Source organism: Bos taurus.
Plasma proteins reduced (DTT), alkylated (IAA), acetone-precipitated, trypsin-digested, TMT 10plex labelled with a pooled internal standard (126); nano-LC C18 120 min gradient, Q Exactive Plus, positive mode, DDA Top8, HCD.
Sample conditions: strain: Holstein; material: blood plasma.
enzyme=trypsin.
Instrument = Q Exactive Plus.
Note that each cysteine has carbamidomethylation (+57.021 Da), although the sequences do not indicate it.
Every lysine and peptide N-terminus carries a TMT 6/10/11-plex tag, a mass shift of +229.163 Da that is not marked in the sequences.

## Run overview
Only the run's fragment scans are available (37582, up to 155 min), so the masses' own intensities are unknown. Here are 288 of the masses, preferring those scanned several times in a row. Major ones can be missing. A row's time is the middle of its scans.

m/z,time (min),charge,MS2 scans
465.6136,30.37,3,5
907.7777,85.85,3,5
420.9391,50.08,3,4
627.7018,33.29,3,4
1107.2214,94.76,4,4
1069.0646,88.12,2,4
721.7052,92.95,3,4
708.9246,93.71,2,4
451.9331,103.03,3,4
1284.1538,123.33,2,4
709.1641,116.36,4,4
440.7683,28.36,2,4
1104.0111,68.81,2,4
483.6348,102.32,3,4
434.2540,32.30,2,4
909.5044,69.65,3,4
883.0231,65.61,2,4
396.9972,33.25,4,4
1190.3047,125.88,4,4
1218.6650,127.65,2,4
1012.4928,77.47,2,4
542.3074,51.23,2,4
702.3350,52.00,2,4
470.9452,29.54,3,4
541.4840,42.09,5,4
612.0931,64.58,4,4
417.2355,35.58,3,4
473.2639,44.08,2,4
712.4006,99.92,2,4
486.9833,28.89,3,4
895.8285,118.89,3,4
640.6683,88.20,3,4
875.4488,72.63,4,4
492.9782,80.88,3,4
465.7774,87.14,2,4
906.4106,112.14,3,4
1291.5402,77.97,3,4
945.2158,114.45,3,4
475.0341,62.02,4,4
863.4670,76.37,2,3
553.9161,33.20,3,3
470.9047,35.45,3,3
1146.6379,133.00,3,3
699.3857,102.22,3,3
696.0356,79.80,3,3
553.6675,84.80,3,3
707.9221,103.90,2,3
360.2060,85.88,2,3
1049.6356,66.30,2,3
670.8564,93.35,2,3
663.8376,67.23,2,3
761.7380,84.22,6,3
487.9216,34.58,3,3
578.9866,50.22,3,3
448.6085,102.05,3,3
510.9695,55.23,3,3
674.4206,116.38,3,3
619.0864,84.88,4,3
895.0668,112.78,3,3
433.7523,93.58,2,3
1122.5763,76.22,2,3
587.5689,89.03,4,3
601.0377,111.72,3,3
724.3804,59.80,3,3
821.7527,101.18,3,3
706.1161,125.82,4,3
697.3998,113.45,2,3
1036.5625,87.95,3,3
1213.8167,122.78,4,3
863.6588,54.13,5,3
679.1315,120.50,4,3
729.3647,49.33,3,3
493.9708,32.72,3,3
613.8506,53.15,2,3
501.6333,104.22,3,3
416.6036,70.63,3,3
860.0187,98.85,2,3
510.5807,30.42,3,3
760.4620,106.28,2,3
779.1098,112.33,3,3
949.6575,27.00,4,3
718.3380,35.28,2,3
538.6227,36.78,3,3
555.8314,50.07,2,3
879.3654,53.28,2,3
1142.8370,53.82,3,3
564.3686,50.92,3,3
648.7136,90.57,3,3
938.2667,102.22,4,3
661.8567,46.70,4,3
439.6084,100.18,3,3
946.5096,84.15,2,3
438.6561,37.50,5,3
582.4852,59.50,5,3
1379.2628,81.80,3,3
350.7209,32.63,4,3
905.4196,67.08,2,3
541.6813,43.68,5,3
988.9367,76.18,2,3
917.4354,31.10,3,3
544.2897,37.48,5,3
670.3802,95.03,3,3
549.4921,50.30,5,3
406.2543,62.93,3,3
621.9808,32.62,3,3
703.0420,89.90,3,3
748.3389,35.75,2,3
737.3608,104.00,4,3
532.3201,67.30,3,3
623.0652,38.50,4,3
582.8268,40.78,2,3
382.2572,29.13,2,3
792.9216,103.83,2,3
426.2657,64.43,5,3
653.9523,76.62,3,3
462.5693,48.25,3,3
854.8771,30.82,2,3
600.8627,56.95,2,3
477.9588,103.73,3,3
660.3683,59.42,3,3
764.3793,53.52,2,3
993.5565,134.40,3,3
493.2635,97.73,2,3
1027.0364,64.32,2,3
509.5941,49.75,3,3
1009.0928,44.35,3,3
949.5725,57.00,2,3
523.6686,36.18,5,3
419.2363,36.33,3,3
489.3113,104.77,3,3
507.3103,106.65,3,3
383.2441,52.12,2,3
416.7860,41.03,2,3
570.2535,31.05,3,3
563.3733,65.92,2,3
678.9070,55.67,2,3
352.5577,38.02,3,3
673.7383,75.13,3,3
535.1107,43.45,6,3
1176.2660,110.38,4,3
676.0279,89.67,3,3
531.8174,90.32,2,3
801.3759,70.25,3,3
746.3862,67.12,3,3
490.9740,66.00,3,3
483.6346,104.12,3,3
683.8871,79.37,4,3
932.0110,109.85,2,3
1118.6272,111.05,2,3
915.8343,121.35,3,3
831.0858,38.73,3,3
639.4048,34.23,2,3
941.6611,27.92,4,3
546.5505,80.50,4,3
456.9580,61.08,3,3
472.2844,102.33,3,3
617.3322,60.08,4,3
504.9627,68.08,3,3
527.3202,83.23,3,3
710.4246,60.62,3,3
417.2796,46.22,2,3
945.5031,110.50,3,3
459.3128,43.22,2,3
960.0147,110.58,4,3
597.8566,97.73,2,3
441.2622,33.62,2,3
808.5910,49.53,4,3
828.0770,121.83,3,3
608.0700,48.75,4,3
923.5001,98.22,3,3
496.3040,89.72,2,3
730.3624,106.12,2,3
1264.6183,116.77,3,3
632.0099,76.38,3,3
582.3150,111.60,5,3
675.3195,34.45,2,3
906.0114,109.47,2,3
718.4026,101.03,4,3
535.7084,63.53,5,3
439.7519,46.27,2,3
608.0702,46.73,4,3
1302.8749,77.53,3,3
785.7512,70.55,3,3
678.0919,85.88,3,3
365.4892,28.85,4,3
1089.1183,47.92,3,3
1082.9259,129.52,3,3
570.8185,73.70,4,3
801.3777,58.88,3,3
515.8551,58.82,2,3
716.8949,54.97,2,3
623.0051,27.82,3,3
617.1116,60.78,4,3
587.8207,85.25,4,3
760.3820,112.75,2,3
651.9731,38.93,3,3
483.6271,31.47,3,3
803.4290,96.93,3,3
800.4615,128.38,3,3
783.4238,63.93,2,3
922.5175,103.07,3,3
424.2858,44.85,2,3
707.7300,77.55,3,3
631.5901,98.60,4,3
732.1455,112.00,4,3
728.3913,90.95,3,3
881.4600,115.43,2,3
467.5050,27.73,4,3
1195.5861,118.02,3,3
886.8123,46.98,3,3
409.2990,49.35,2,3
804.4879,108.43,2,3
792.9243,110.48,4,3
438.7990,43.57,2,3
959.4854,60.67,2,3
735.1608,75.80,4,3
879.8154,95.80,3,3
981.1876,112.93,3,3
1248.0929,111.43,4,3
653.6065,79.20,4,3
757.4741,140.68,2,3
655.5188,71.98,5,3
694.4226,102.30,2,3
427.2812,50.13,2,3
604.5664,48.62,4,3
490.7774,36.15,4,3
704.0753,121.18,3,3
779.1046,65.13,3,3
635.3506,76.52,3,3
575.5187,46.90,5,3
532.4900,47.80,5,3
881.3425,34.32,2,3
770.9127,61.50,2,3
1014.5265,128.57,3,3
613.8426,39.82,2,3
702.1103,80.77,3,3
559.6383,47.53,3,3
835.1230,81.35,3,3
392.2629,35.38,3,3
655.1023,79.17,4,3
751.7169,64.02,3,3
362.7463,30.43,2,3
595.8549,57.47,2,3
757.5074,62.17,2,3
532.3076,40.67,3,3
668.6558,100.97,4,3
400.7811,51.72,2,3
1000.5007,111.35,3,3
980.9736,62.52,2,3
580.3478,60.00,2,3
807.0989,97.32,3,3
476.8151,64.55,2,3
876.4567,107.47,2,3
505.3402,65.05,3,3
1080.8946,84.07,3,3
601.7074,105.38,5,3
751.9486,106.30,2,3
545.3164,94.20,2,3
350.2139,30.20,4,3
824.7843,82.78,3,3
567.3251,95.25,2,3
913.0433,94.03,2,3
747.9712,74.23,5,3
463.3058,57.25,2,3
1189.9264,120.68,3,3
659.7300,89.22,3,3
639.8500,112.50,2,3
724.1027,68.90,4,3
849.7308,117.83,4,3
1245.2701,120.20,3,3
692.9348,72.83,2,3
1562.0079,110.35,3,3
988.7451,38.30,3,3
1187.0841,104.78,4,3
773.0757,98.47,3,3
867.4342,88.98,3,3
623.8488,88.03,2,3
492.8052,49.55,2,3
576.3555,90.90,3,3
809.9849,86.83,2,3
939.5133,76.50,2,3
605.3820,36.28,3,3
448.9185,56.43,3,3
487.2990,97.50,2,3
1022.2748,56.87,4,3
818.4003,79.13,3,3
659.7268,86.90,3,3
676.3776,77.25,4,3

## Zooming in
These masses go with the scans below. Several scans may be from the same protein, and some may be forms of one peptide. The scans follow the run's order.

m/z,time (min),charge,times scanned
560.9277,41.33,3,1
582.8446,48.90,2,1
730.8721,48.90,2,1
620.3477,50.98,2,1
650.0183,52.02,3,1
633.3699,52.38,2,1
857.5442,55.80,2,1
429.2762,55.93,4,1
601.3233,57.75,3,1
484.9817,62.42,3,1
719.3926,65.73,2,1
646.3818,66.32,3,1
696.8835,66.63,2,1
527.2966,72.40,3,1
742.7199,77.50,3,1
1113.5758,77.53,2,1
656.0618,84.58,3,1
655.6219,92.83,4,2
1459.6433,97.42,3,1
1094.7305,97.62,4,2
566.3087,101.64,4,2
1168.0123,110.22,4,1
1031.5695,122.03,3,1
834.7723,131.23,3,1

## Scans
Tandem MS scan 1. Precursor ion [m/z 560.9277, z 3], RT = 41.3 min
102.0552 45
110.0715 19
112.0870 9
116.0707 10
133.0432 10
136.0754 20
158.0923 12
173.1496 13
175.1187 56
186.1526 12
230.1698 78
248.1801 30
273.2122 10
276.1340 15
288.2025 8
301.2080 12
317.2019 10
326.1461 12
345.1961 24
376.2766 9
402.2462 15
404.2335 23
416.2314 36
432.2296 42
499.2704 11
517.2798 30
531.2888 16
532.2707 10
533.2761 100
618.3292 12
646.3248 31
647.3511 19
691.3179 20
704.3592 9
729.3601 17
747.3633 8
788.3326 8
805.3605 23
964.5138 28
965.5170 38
Possible identities: {"ADTETENCENIR": "99%"}
Source protein: Mannose-binding protein C (MBL, O02659)
Identified fragments: imm(E) at 102.0552, imm(R-NH3) at 112.0870, imm(C(cam)) at 133.0432, y1-NH3 at 158.0923, y1 at 175.1187, whole tag at 230.1698, a1 at 273.2122, y2 at 288.2025, b1 at 301.2080, y3 at 402.2462, b2 at 416.2314, b3-H2O at 499.2704, b3 at 517.2798, y4 at 531.2888, a4 at 618.3292, b4 at 646.3248, y5 at 691.3179, b5-H2O at 729.3601, b5 at 747.3633, y6-NH3 at 788.3326, y6 at 805.3605

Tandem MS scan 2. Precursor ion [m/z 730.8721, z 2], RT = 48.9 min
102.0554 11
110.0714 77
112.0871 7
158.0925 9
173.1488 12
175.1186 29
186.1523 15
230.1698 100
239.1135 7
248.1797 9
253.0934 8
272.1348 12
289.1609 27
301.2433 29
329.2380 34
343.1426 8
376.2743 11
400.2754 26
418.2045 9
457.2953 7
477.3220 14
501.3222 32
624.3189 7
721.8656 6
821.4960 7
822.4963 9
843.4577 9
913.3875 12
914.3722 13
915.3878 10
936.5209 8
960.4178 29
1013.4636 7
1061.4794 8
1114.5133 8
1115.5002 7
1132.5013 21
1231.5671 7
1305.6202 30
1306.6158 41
Possible identities: {"VATPMNAEENR": "99%"}
Source protein: Mannose-binding protein C (MBL, O02659)
Identified fragments: imm(E) at 102.0554, imm(R-NH3) at 112.0871, y1-NH3 at 158.0925, y1 at 175.1186, whole tag at 230.1698, y2-NH3 at 272.1348, y2 at 289.1609, a1 at 301.2433, b1 at 329.2380, int(PMN) at 343.1426, b2 at 400.2754, y3 at 418.2045, b3 at 501.3222, parent-H2O^2 at 721.8656, b6 at 843.4577, y8 at 960.4178, y10 at 1132.5013

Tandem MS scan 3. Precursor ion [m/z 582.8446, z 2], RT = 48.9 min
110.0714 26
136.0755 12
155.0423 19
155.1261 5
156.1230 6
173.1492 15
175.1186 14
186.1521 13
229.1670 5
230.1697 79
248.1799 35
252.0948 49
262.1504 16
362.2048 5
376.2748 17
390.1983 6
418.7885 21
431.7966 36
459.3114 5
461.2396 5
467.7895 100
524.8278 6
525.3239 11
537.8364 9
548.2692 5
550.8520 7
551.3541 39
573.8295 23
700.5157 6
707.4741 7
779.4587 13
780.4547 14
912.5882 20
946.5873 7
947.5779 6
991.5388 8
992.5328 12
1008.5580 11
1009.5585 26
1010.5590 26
Possible identities: none found

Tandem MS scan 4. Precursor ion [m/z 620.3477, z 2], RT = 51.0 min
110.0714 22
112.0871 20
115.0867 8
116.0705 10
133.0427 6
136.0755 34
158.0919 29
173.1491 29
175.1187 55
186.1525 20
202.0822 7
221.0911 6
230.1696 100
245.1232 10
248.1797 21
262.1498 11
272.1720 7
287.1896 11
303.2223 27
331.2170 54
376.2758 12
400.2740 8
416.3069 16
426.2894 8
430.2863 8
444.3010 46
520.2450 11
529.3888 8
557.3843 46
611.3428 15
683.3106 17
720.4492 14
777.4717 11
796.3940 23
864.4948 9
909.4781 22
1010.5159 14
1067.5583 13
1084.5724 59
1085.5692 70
Possible identities: {"TIIYSGNSR": "90%"}
Identified fragments: imm(R-NH3) at 112.0871, imm(Y) at 136.0755, y1-NH3 at 158.0919, y1 at 175.1187, int(NS) at 202.0822, whole tag at 230.1696, y2-NH3 at 245.1232, y2 at 262.1498, a1 at 303.2223, b1 at 331.2170, a2 at 416.3069, b2-H2O at 426.2894, b2 at 444.3010, y5 at 520.2450, a3 at 529.3888, b3 at 557.3843, parent-H2O^2 at 611.3428, y6 at 683.3106, b4 at 720.4492, y7 at 796.3940, b6 at 864.4948, y8 at 909.4781

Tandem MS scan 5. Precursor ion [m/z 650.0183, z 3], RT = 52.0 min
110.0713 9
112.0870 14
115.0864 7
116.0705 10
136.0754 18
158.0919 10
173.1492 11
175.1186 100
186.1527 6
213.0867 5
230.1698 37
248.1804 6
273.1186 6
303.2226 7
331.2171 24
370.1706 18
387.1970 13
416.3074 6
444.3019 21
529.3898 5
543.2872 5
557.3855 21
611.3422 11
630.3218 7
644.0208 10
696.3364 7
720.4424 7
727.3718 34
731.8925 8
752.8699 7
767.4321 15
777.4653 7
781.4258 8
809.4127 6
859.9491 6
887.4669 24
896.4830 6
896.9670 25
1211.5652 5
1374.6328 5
Possible identities: {"TIIYGSSNRPSGVPDR": "90%", "TIIYSGNSRPSGVPDR": "5%"}
The fragments do not clearly separate these candidates.
Source protein: Ig lamda chain variable region (A0A6B9SBM1)
Identified fragments, taking the likeliest candidate: imm(R-NH3) at 112.0870, imm(Y) at 136.0754, y1-NH3 at 158.0919, y1 at 175.1186, int(PD) at 213.0867, whole tag at 230.1698, y2-NH3 at 273.1186, a1 at 303.2226, b1 at 331.2171, y3-NH3 at 370.1706, y3 at 387.1970, a2 at 416.3074, b2 at 444.3019, a3 at 529.3898, y5 at 543.2872, b3 at 557.3855, b9^2 at 611.3422, y6 at 630.3218, parent-H2O^3 at 644.0208, y13^2 at 696.3364, b4 at 720.4424, y7 at 727.3718, b12^2 at 731.8925, y14^2 at 752.8699, b5 at 777.4653, b13^2 at 781.4258, y15^2 at 809.4127, b15^2 at 887.4669, y12-NH3 at 1211.5652, y13-NH3 at 1374.6328

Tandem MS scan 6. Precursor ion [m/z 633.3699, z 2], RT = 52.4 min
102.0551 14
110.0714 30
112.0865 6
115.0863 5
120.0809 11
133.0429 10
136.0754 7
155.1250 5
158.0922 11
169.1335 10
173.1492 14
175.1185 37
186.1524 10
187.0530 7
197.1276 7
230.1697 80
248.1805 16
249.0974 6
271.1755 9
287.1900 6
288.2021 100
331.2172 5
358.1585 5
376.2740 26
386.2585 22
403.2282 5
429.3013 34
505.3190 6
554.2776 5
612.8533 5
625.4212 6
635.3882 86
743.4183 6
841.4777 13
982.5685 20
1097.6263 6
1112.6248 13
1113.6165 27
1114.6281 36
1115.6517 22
Possible identities: unknown

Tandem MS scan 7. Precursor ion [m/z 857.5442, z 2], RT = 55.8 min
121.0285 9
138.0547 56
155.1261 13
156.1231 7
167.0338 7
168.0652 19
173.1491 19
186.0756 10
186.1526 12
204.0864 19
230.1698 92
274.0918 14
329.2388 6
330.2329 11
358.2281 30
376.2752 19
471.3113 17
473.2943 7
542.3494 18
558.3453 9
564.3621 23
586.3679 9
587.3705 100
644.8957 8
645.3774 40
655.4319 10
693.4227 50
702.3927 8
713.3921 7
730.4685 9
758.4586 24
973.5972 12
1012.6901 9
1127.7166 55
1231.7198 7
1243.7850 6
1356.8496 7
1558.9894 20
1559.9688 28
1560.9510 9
Possible identities: {"QLALKDPNK": "99%"}
Source protein: Serpin A3-4 (SERPINA3-4, A2I7N0) (or a close relative)
Identified fragments: whole tag at 230.1698, a1 at 330.2329, b1 at 358.2281, y1 at 376.2752, b2 at 471.3113, y2-NH3 at 473.2943, b3 at 542.3494, b6^2 at 564.3621, y3 at 587.3705, b4 at 655.4319, y4 at 702.3927, b5 at 1012.6901, b6 at 1127.7166, y7 at 1243.7850, y8 at 1356.8496

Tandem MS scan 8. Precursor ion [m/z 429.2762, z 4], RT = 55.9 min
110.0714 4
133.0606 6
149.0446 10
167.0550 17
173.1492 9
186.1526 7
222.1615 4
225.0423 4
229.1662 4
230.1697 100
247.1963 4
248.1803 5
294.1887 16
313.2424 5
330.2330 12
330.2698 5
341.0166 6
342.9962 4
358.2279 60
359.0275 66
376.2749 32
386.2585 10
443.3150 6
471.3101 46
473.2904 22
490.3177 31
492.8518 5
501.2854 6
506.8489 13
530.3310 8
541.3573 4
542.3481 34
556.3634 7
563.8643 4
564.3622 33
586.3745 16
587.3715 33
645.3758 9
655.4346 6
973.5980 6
Same neutral mass as scan 7, in a different charge state and at about the same time. Shared peaks include scan 7's b1, b2, b3, b4, b6^2, y1 and y3.
Possible identities: {"QLALKDPNK": "99%"}
Source protein: Serpin A3-4 (SERPINA3-4, A2I7N0) (or a close relative)
Identified fragments: whole tag at 230.1697, y3^2 at 294.1887, a1 at 330.2330, b1 at 358.2279, y1 at 376.2749, a2 at 443.3150, b2 at 471.3101, y2-NH3 at 473.2904, y2 at 490.3177, b5^2 at 506.8489, y5^2 at 530.3310, b3 at 542.3481, b6^2 at 564.3622, int(LKD) at 586.3745, y3 at 587.3715, b4 at 655.4346

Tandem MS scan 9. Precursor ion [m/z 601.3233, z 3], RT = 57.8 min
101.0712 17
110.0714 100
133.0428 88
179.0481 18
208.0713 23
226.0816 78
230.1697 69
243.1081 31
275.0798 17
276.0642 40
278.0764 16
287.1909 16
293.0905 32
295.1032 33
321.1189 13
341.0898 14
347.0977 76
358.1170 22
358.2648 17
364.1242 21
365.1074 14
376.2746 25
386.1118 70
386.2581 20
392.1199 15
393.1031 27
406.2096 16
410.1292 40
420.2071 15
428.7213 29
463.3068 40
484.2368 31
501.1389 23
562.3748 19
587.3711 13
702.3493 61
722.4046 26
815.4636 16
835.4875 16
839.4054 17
Possible identities: {"LEDDHQLCVSK": "99%"}
Source protein: Vitamin K-dependent protein C (PROC, P00745)
Identified fragments: imm(Q) at 101.0712, imm(H) at 110.0714, imm(C(cam)) at 133.0428, whole tag at 230.1697, y1-H2O at 358.2648, y1 at 376.2746, b5^2 at 420.2071, y2 at 463.3068, b6^2 at 484.2368, y3 at 562.3748, b4 at 702.3493, y4 at 722.4046, y5 at 835.4875, b5 at 839.4054

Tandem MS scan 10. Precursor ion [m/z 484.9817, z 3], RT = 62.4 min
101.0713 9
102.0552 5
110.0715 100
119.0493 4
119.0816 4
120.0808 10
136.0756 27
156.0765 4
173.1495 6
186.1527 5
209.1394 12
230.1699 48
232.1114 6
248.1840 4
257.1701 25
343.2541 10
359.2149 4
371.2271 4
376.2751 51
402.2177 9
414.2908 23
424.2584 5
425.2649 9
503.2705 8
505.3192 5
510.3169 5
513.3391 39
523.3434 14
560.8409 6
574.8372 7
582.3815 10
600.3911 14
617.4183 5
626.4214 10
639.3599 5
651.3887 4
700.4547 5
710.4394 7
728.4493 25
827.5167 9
Possible identities: {"LAVSQVIHK": "99%"}
Source protein: Endopin 2C (Q32T06)
Identified fragments: imm(Q) at 101.0713, imm(H) at 110.0715, whole tag at 230.1699, y2^2 at 257.1701, b1 at 343.2541, y1 at 376.2751, b2 at 414.2908, y2 at 513.3391, b4-H2O at 582.3815, b4 at 600.3911, y3 at 626.4214, a5 at 700.4547, b5-H2O at 710.4394, b5 at 728.4493, b6 at 827.5167

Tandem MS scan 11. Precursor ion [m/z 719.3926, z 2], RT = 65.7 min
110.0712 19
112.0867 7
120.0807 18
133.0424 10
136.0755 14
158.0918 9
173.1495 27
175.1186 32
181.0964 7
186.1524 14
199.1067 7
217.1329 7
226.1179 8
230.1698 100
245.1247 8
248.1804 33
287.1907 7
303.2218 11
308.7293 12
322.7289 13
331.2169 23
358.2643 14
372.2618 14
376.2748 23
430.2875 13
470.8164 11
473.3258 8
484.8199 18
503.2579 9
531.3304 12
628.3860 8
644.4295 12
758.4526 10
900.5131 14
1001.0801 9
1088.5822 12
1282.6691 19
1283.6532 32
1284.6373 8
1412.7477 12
Possible identities: {"TVTINCPFTR": "99%"}
Source protein: Polymeric immunoglobulin receptor (PIGR, P81265)
Identified fragments: imm(R-NH3) at 112.0867, imm(F) at 120.0807, imm(C(cam)) at 133.0424, y1-NH3 at 158.0918, y1 at 175.1186, whole tag at 230.1698, a1 at 303.2218, b1 at 331.2169, b2 at 430.2875, y4-NH3 at 503.2579, b3 at 531.3304, b4 at 644.4295, b5 at 758.4526

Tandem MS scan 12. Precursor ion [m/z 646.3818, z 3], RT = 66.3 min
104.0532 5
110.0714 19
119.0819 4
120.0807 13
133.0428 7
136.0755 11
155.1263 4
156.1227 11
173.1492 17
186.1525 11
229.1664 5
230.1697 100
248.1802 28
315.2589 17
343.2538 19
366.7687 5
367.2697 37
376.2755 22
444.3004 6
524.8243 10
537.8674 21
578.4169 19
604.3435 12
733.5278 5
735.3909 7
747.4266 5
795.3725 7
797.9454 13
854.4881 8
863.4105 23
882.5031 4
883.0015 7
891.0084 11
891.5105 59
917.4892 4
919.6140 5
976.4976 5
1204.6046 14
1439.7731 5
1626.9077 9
Possible identities: {"ITCSGDLLDKK": "99%"}
Source protein: Ig-like domain-containing protein (A6QM09)
Identified fragments: imm(C(cam)) at 133.0428, whole tag at 230.1697, a1 at 315.2589, b1 at 343.2538, y2^2 at 367.2697, y1 at 376.2755, b2 at 444.3004, y5^2 at 537.8674, y2 at 733.5278, y9^2 at 747.4266, y10^2 at 797.9454, b6 at 863.4105, b7 at 976.4976, b9 at 1204.6046

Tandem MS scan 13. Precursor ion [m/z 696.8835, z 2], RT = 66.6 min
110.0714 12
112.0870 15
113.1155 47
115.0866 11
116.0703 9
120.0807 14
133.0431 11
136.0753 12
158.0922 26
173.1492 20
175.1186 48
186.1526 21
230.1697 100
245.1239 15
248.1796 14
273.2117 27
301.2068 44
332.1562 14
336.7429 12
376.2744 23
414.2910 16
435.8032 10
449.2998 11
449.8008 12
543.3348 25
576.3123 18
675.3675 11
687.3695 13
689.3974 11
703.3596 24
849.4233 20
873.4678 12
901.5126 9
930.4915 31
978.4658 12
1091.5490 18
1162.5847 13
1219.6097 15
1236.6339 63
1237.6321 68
Possible identities: {"ALECIGGISSR isolated at M+1": "90%"}
Identified fragments: imm(R-NH3) at 112.0870, imm(C(cam)) at 133.0431, y1-NH3 at 158.0922, y1 at 175.1186, whole tag at 230.1697, y2-NH3 at 245.1239, a1 at 273.2117, b1 at 301.2068, y3-NH3 at 332.1562, b2 at 414.2910, b3 at 543.3348, y6 at 576.3123, a4 at 675.3675, parent-H2O^2 at 687.3695, y7 at 689.3974, b4 at 703.3596, y8 at 849.4233, b6 at 873.4678, b7 at 930.4915, y9 at 978.4658, y10 at 1091.5490

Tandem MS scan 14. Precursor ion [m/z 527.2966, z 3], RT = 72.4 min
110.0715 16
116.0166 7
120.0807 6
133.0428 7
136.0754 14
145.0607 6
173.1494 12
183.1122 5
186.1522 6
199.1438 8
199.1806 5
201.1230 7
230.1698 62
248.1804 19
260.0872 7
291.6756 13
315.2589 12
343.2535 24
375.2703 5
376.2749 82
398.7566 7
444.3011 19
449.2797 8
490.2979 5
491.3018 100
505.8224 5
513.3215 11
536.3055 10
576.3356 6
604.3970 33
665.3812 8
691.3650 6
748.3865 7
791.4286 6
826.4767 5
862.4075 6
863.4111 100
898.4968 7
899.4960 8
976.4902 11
Relative to scan 12, this peptide measures about 357.26 Da lighter. Recurring here: scan 12's b1, b2, b6, b7 and y1.
Possible identities: {"ITCSGDLLDK": "99%"}
Source protein: Ig-like domain-containing protein (A6QM09)
Identified fragments: imm(C(cam)) at 133.0428, int(SG) at 145.0607, whole tag at 230.1698, int(SGD) at 260.0872, a1 at 315.2589, b1 at 343.2535, y1 at 376.2749, b2 at 444.3011, y2 at 491.3018, a3 at 576.3356, b4 at 691.3650, b5 at 748.3865, b6 at 863.4111, b7 at 976.4902

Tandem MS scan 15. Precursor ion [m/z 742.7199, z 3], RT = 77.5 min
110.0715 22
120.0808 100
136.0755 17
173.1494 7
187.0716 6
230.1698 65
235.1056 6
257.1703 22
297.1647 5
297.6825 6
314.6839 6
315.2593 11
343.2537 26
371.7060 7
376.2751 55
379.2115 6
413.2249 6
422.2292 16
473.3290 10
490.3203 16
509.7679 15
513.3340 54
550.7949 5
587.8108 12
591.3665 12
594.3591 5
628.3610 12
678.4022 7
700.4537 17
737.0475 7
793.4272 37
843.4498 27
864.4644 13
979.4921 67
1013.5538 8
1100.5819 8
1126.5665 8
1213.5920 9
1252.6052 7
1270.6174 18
Possible identities: {"IFTSDADFSGITNDHK": "99%"}
Source protein: Endopin 2C (Q32T06)
Identified fragments: imm(H) at 110.0715, imm(F) at 120.0808, int(DA) at 187.0716, whole tag at 230.1698, int(FS) at 235.1056, y2^2 at 257.1703, y3^2 at 314.6839, a1 at 315.2593, b1 at 343.2537, y4^2 at 371.7060, y1 at 376.2751, y5-H2O^2 at 413.2249, y5^2 at 422.2292, b2 at 490.3203, y2 at 513.3340, y8^2 at 550.7949, b3 at 591.3665, y3 at 628.3610, b4 at 678.4022, parent-NH3^3 at 737.0475, b5 at 793.4272, y5 at 843.4498, b6 at 864.4644, b7 at 979.4921, y7 at 1013.5538, y8 at 1100.5819, b8 at 1126.5665, b9 at 1213.5920, b10-H2O at 1252.6052, b10 at 1270.6174

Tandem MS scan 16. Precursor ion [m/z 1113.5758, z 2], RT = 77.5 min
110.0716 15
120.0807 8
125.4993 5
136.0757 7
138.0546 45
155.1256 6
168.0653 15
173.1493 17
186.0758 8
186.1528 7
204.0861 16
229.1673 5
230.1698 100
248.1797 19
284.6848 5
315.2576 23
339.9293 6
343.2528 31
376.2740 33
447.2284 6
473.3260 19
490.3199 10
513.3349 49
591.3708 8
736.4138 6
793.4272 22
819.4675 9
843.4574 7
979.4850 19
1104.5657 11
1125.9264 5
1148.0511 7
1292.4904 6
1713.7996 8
The same neutral mass as scan 15, at another charge and at about the same time. Shared peaks include scan 15's b1, b2, b3, b5, b7, y1, y2 and y5.
Possible identities: {"IFTSDADFSGITNDHK": "99%"}
Source protein: Endopin 2C (Q32T06)
Identified fragments: imm(H) at 110.0716, imm(F) at 120.0807, whole tag at 230.1698, a1 at 315.2576, b1 at 343.2528, y1 at 376.2740, b2 at 490.3199, y2 at 513.3349, b3 at 591.3708, b5 at 793.4272, y5 at 843.4574, b7 at 979.4850, parent-H2O^2 at 1104.5657, b14 at 1713.7996

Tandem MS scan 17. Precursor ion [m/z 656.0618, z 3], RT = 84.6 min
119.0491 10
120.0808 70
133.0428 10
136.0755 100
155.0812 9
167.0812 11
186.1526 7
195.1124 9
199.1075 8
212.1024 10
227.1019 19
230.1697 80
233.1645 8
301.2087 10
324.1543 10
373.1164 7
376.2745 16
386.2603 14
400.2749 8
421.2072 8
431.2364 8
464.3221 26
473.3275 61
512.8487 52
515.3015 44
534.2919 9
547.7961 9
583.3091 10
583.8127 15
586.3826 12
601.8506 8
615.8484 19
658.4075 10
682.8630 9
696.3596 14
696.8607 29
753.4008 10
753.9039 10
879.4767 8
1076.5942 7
Possible identities: {"AQWKTRFDPK isolated at M+2": "50%"}
Source protein: Serpin A3-4 (SERPINA3-4, A2I7N0) (or a close relative), if the peptide is right
Identified fragments: imm(F) at 120.0808, whole tag at 230.1697, b1 at 301.2087, y1 at 376.2745, y2 at 473.3275

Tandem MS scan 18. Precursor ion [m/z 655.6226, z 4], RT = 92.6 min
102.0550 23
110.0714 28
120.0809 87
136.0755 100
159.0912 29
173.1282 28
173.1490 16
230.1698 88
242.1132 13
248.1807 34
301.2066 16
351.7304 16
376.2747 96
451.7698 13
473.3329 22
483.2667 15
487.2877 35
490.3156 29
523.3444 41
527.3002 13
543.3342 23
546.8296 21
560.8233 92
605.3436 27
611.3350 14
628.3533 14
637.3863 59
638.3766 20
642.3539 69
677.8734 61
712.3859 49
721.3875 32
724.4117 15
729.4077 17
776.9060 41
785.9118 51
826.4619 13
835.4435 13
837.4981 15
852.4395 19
Possible identities: {"KDAEAFYASEVLSINFK": "99%"}
Source protein: Endopin 2C (Q32T06)
Identified fragments: imm(E) at 102.0550, imm(F) at 120.0809, imm(Y) at 136.0755, whole tag at 230.1698, b2^2 at 351.7304, y1 at 376.2747, b4^2 at 451.7698, b5^2 at 487.2877, y2 at 523.3444, b6^2 at 560.8233, y3 at 637.3863, b7^2 at 642.3539, b8^2 at 677.8734, b9-H2O^2 at 712.3859, b9^2 at 721.3875, b10-H2O^2 at 776.9060, b10^2 at 785.9118, b11^2 at 835.4435, y5 at 837.4981

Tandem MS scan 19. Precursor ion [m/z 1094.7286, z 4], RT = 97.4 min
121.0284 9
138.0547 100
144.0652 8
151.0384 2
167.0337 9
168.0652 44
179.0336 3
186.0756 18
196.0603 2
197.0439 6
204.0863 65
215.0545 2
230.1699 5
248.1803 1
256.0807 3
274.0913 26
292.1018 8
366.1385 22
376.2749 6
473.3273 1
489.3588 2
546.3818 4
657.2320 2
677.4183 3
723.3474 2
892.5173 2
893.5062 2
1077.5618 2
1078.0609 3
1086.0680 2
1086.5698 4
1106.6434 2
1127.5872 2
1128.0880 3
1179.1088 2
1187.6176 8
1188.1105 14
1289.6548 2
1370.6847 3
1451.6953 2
Possible identities: {"SNYELN[Glycan:HexNAc4Hex5NeuAc2]DTLSQMGIK": "90%"}
Source protein: Serpin A3-4 (SERPINA3-4, A2I7N0) (or a close relative)
Identified fragments: HexNAc fragment oxonium at 138.0547, HexNAc fragment oxonium at 144.0652, HexNAc-2H2O oxonium at 168.0652, HexNAc-H2O oxonium at 186.0756, HexNAc oxonium at 204.0863, whole tag at 230.1699, NeuAc-H2O oxonium at 274.0913, NeuAc oxonium at 292.1018, HexHexNAc oxonium at 366.1385, y1 at 376.2749, y2 at 489.3588, y3 at 546.3818, HexHexNAcNeuAc oxonium at 657.2320, y4 at 677.4183, b4 at 723.3474, y6 at 892.5173, Y0^2 at 1086.0680, Y0^2+i at 1086.5698, y8 at 1106.6434, Y1^2 at 1187.6176, Y1^2+i at 1188.1105

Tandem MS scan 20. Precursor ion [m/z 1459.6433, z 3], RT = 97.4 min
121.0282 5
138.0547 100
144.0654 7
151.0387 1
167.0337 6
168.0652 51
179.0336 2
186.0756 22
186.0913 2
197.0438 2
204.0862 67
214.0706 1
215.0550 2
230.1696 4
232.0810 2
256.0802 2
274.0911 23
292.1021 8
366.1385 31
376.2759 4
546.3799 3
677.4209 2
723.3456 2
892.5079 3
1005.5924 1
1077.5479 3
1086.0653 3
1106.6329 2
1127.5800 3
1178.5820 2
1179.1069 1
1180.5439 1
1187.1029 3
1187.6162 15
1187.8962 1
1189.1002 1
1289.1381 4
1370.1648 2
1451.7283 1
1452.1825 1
Possible identities: {"SNYELN[Glycan:HexNAc4Hex5NeuAc2]DTLSQMGIK isolated at M+1": "90%"}
Source protein: Serpin A3-4 (SERPINA3-4, A2I7N0) (or a close relative)
Identified fragments: HexNAc fragment oxonium at 138.0547, HexNAc fragment oxonium at 144.0654, HexNAc-2H2O oxonium at 168.0652, HexNAc-H2O oxonium at 186.0756, HexNAc oxonium at 204.0862, whole tag at 230.1696, NeuAc-H2O oxonium at 274.0911, NeuAc oxonium at 292.1021, HexHexNAc oxonium at 366.1385, y1 at 376.2759, y3 at 546.3799, y4 at 677.4209, b4 at 723.3456, y6 at 892.5079, y7 at 1005.5924, Y0^2 at 1086.0653, y8 at 1106.6329, Y1^2 at 1187.6162, Y2^2 at 1289.1381, Y3^2 at 1370.1648

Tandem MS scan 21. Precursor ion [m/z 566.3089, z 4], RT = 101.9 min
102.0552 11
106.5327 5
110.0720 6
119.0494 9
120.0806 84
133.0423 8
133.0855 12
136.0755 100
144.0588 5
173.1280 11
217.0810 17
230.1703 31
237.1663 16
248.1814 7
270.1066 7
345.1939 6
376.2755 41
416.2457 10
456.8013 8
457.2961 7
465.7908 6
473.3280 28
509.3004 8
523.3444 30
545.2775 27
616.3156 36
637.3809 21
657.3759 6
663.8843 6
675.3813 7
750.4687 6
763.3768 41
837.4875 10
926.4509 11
Against scan 18, this peptide measures about 357.25 Da lighter. Shared peaks include that scan's y1, y2, y3 and y5.
Possible identities: {"DAEAFYASEVLSINFK": "99%"}
Source protein: Endopin 2C (Q32T06)
Identified fragments: imm(E) at 102.0552, imm(F) at 120.0806, imm(Y) at 136.0755, int(SE) at 217.0810, whole tag at 230.1703, b1 at 345.1939, y1 at 376.2755, y2 at 523.3444, b3 at 545.2775, b4 at 616.3156, y3 at 637.3809, y4 at 750.4687, b5 at 763.3768, y5 at 837.4875, b6 at 926.4509

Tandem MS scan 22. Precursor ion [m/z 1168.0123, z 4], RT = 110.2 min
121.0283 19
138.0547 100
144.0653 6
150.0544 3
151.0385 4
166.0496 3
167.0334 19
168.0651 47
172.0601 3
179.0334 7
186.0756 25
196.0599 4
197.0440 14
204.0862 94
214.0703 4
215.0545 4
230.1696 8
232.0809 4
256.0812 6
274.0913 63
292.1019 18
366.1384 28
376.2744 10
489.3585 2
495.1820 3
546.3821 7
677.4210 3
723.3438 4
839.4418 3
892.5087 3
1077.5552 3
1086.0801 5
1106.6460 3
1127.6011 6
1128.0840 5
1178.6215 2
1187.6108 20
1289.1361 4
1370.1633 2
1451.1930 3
Possible identities: {"SNYELN[Glycan:HexNAc4Hex5NeuAc3]DTLSQMGIK isolated at M+2": "90%"}
Source protein: Serpin A3-4 (SERPINA3-4, A2I7N0) (or a close relative)
Identified fragments: HexNAc fragment oxonium at 138.0547, HexNAc fragment oxonium at 144.0653, HexNAc-2H2O oxonium at 168.0651, HexNAc-H2O oxonium at 186.0756, HexNAc oxonium at 204.0862, whole tag at 230.1696, NeuAc-H2O oxonium at 274.0913, NeuAc oxonium at 292.1019, HexHexNAc oxonium at 366.1384, y1 at 376.2744, y2 at 489.3585, y3 at 546.3821, y4 at 677.4210, b4 at 723.3438, y6 at 892.5087, Y0^2 at 1086.0801, y8 at 1106.6460, Y1^2 at 1187.6108, Y3^2 at 1370.1633, Y4^2 at 1451.1930

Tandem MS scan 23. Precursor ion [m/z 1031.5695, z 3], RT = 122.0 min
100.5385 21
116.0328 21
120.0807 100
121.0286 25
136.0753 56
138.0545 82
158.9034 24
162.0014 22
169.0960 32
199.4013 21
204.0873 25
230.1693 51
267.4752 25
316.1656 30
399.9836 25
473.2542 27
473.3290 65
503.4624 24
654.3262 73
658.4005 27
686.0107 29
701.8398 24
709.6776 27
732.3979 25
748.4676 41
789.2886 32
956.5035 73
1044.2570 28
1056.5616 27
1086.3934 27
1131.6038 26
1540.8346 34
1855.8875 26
Possible identities: {"DGYDGLPGPKGEPGIPAAPGTRGPK isolated at M+1": "60%"}
Source protein: Complement C1q B chain (C1QB, A0AAA9TM63), if the peptide is right
Identified fragments: imm(Y) at 136.0753, whole tag at 230.1693, y2 at 473.3290, b15^2 at 956.5035

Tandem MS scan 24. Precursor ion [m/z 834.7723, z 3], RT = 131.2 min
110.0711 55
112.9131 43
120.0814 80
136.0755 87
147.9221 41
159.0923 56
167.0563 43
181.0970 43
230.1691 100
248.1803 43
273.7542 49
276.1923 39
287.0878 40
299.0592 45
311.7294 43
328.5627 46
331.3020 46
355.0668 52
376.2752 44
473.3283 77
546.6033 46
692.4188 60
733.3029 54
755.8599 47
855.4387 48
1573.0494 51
Possible identities: none found

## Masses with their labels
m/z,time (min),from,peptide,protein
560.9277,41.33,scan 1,ADTETENCENIR,MBL
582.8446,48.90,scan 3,unknown,-
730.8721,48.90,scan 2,VATPMNAEENR,MBL
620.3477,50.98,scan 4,TIIYSGNSR,-
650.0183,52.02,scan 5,TIIYGSSNRPSGVPDR,Ig lamda chain variable region (A0A6B9SBM1)
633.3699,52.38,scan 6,unknown,-
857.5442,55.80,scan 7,QLALKDPNK,SERPINA3-4 (or a close relative)
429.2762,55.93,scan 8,QLALKDPNK,SERPINA3-4 (or a close relative)
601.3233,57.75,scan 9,LEDDHQLCVSK,PROC
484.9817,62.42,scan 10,LAVSQVIHK,Endopin 2C (Q32T06)
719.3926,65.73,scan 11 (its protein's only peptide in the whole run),TVTINCPFTR,PIGR (rests on one peptide)
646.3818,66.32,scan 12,ITCSGDLLDKK,Ig-like domain-containing protein (A6QM09)
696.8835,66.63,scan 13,ALECIGGISSR isolated at M+1,-
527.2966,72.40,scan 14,ITCSGDLLDK,Ig-like domain-containing protein (A6QM09)
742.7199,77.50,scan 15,IFTSDADFSGITNDHK,Endopin 2C (Q32T06)
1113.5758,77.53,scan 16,IFTSDADFSGITNDHK,Endopin 2C (Q32T06)
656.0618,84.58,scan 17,AQWKTRFDPK isolated at M+2 (only a guess),"SERPINA3-4 (or a close relative), if the peptide is right"
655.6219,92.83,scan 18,KDAEAFYASEVLSINFK,Endopin 2C (Q32T06)
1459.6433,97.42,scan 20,SNYELN[Glycan:HexNAc4Hex5NeuAc2]DTLSQMGIK isolated at M+1,SERPINA3-4 (or a close relative)
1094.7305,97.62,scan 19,SNYELN[Glycan:HexNAc4Hex5NeuAc2]DTLSQMGIK,SERPINA3-4 (or a close relative)
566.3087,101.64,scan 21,DAEAFYASEVLSINFK,Endopin 2C (Q32T06)
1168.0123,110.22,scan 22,SNYELN[Glycan:HexNAc4Hex5NeuAc3]DTLSQMGIK isolated at M+2,SERPINA3-4 (or a close relative)
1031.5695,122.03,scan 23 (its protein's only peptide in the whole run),DGYDGLPGPKGEPGIPAAPGTRGPK isolated at M+1 (uncertain),"C1QB, if the peptide is right (rests on one peptide)"
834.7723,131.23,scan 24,unknown,-

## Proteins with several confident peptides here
- Scans 1 and 2: 2 peptides of Mannose-binding protein C (MBL, O02659). These scans cover residues 20-31 and 163-173 of its 249 residues.
- Scans 7, 8, 19, 20 and 22: 2 peptides of Serpin A3-4 (SERPINA3-4, A2I7N0). These scans cover residues 57-65 and 313-327 of its 411 residues. Each could also come from a close relative. Scan 17 may belong here too.
- Scans 10, 15, 16, 18 and 21: 4 peptides of Endopin 2C (Q32T06). These scans cover residues 149-165 and 329-353 of its 414 residues.
- Scans 12 and 14: 2 peptides of Ig-like domain-containing protein (A6QM09). These scans cover residues 39-49 of its 232 residues.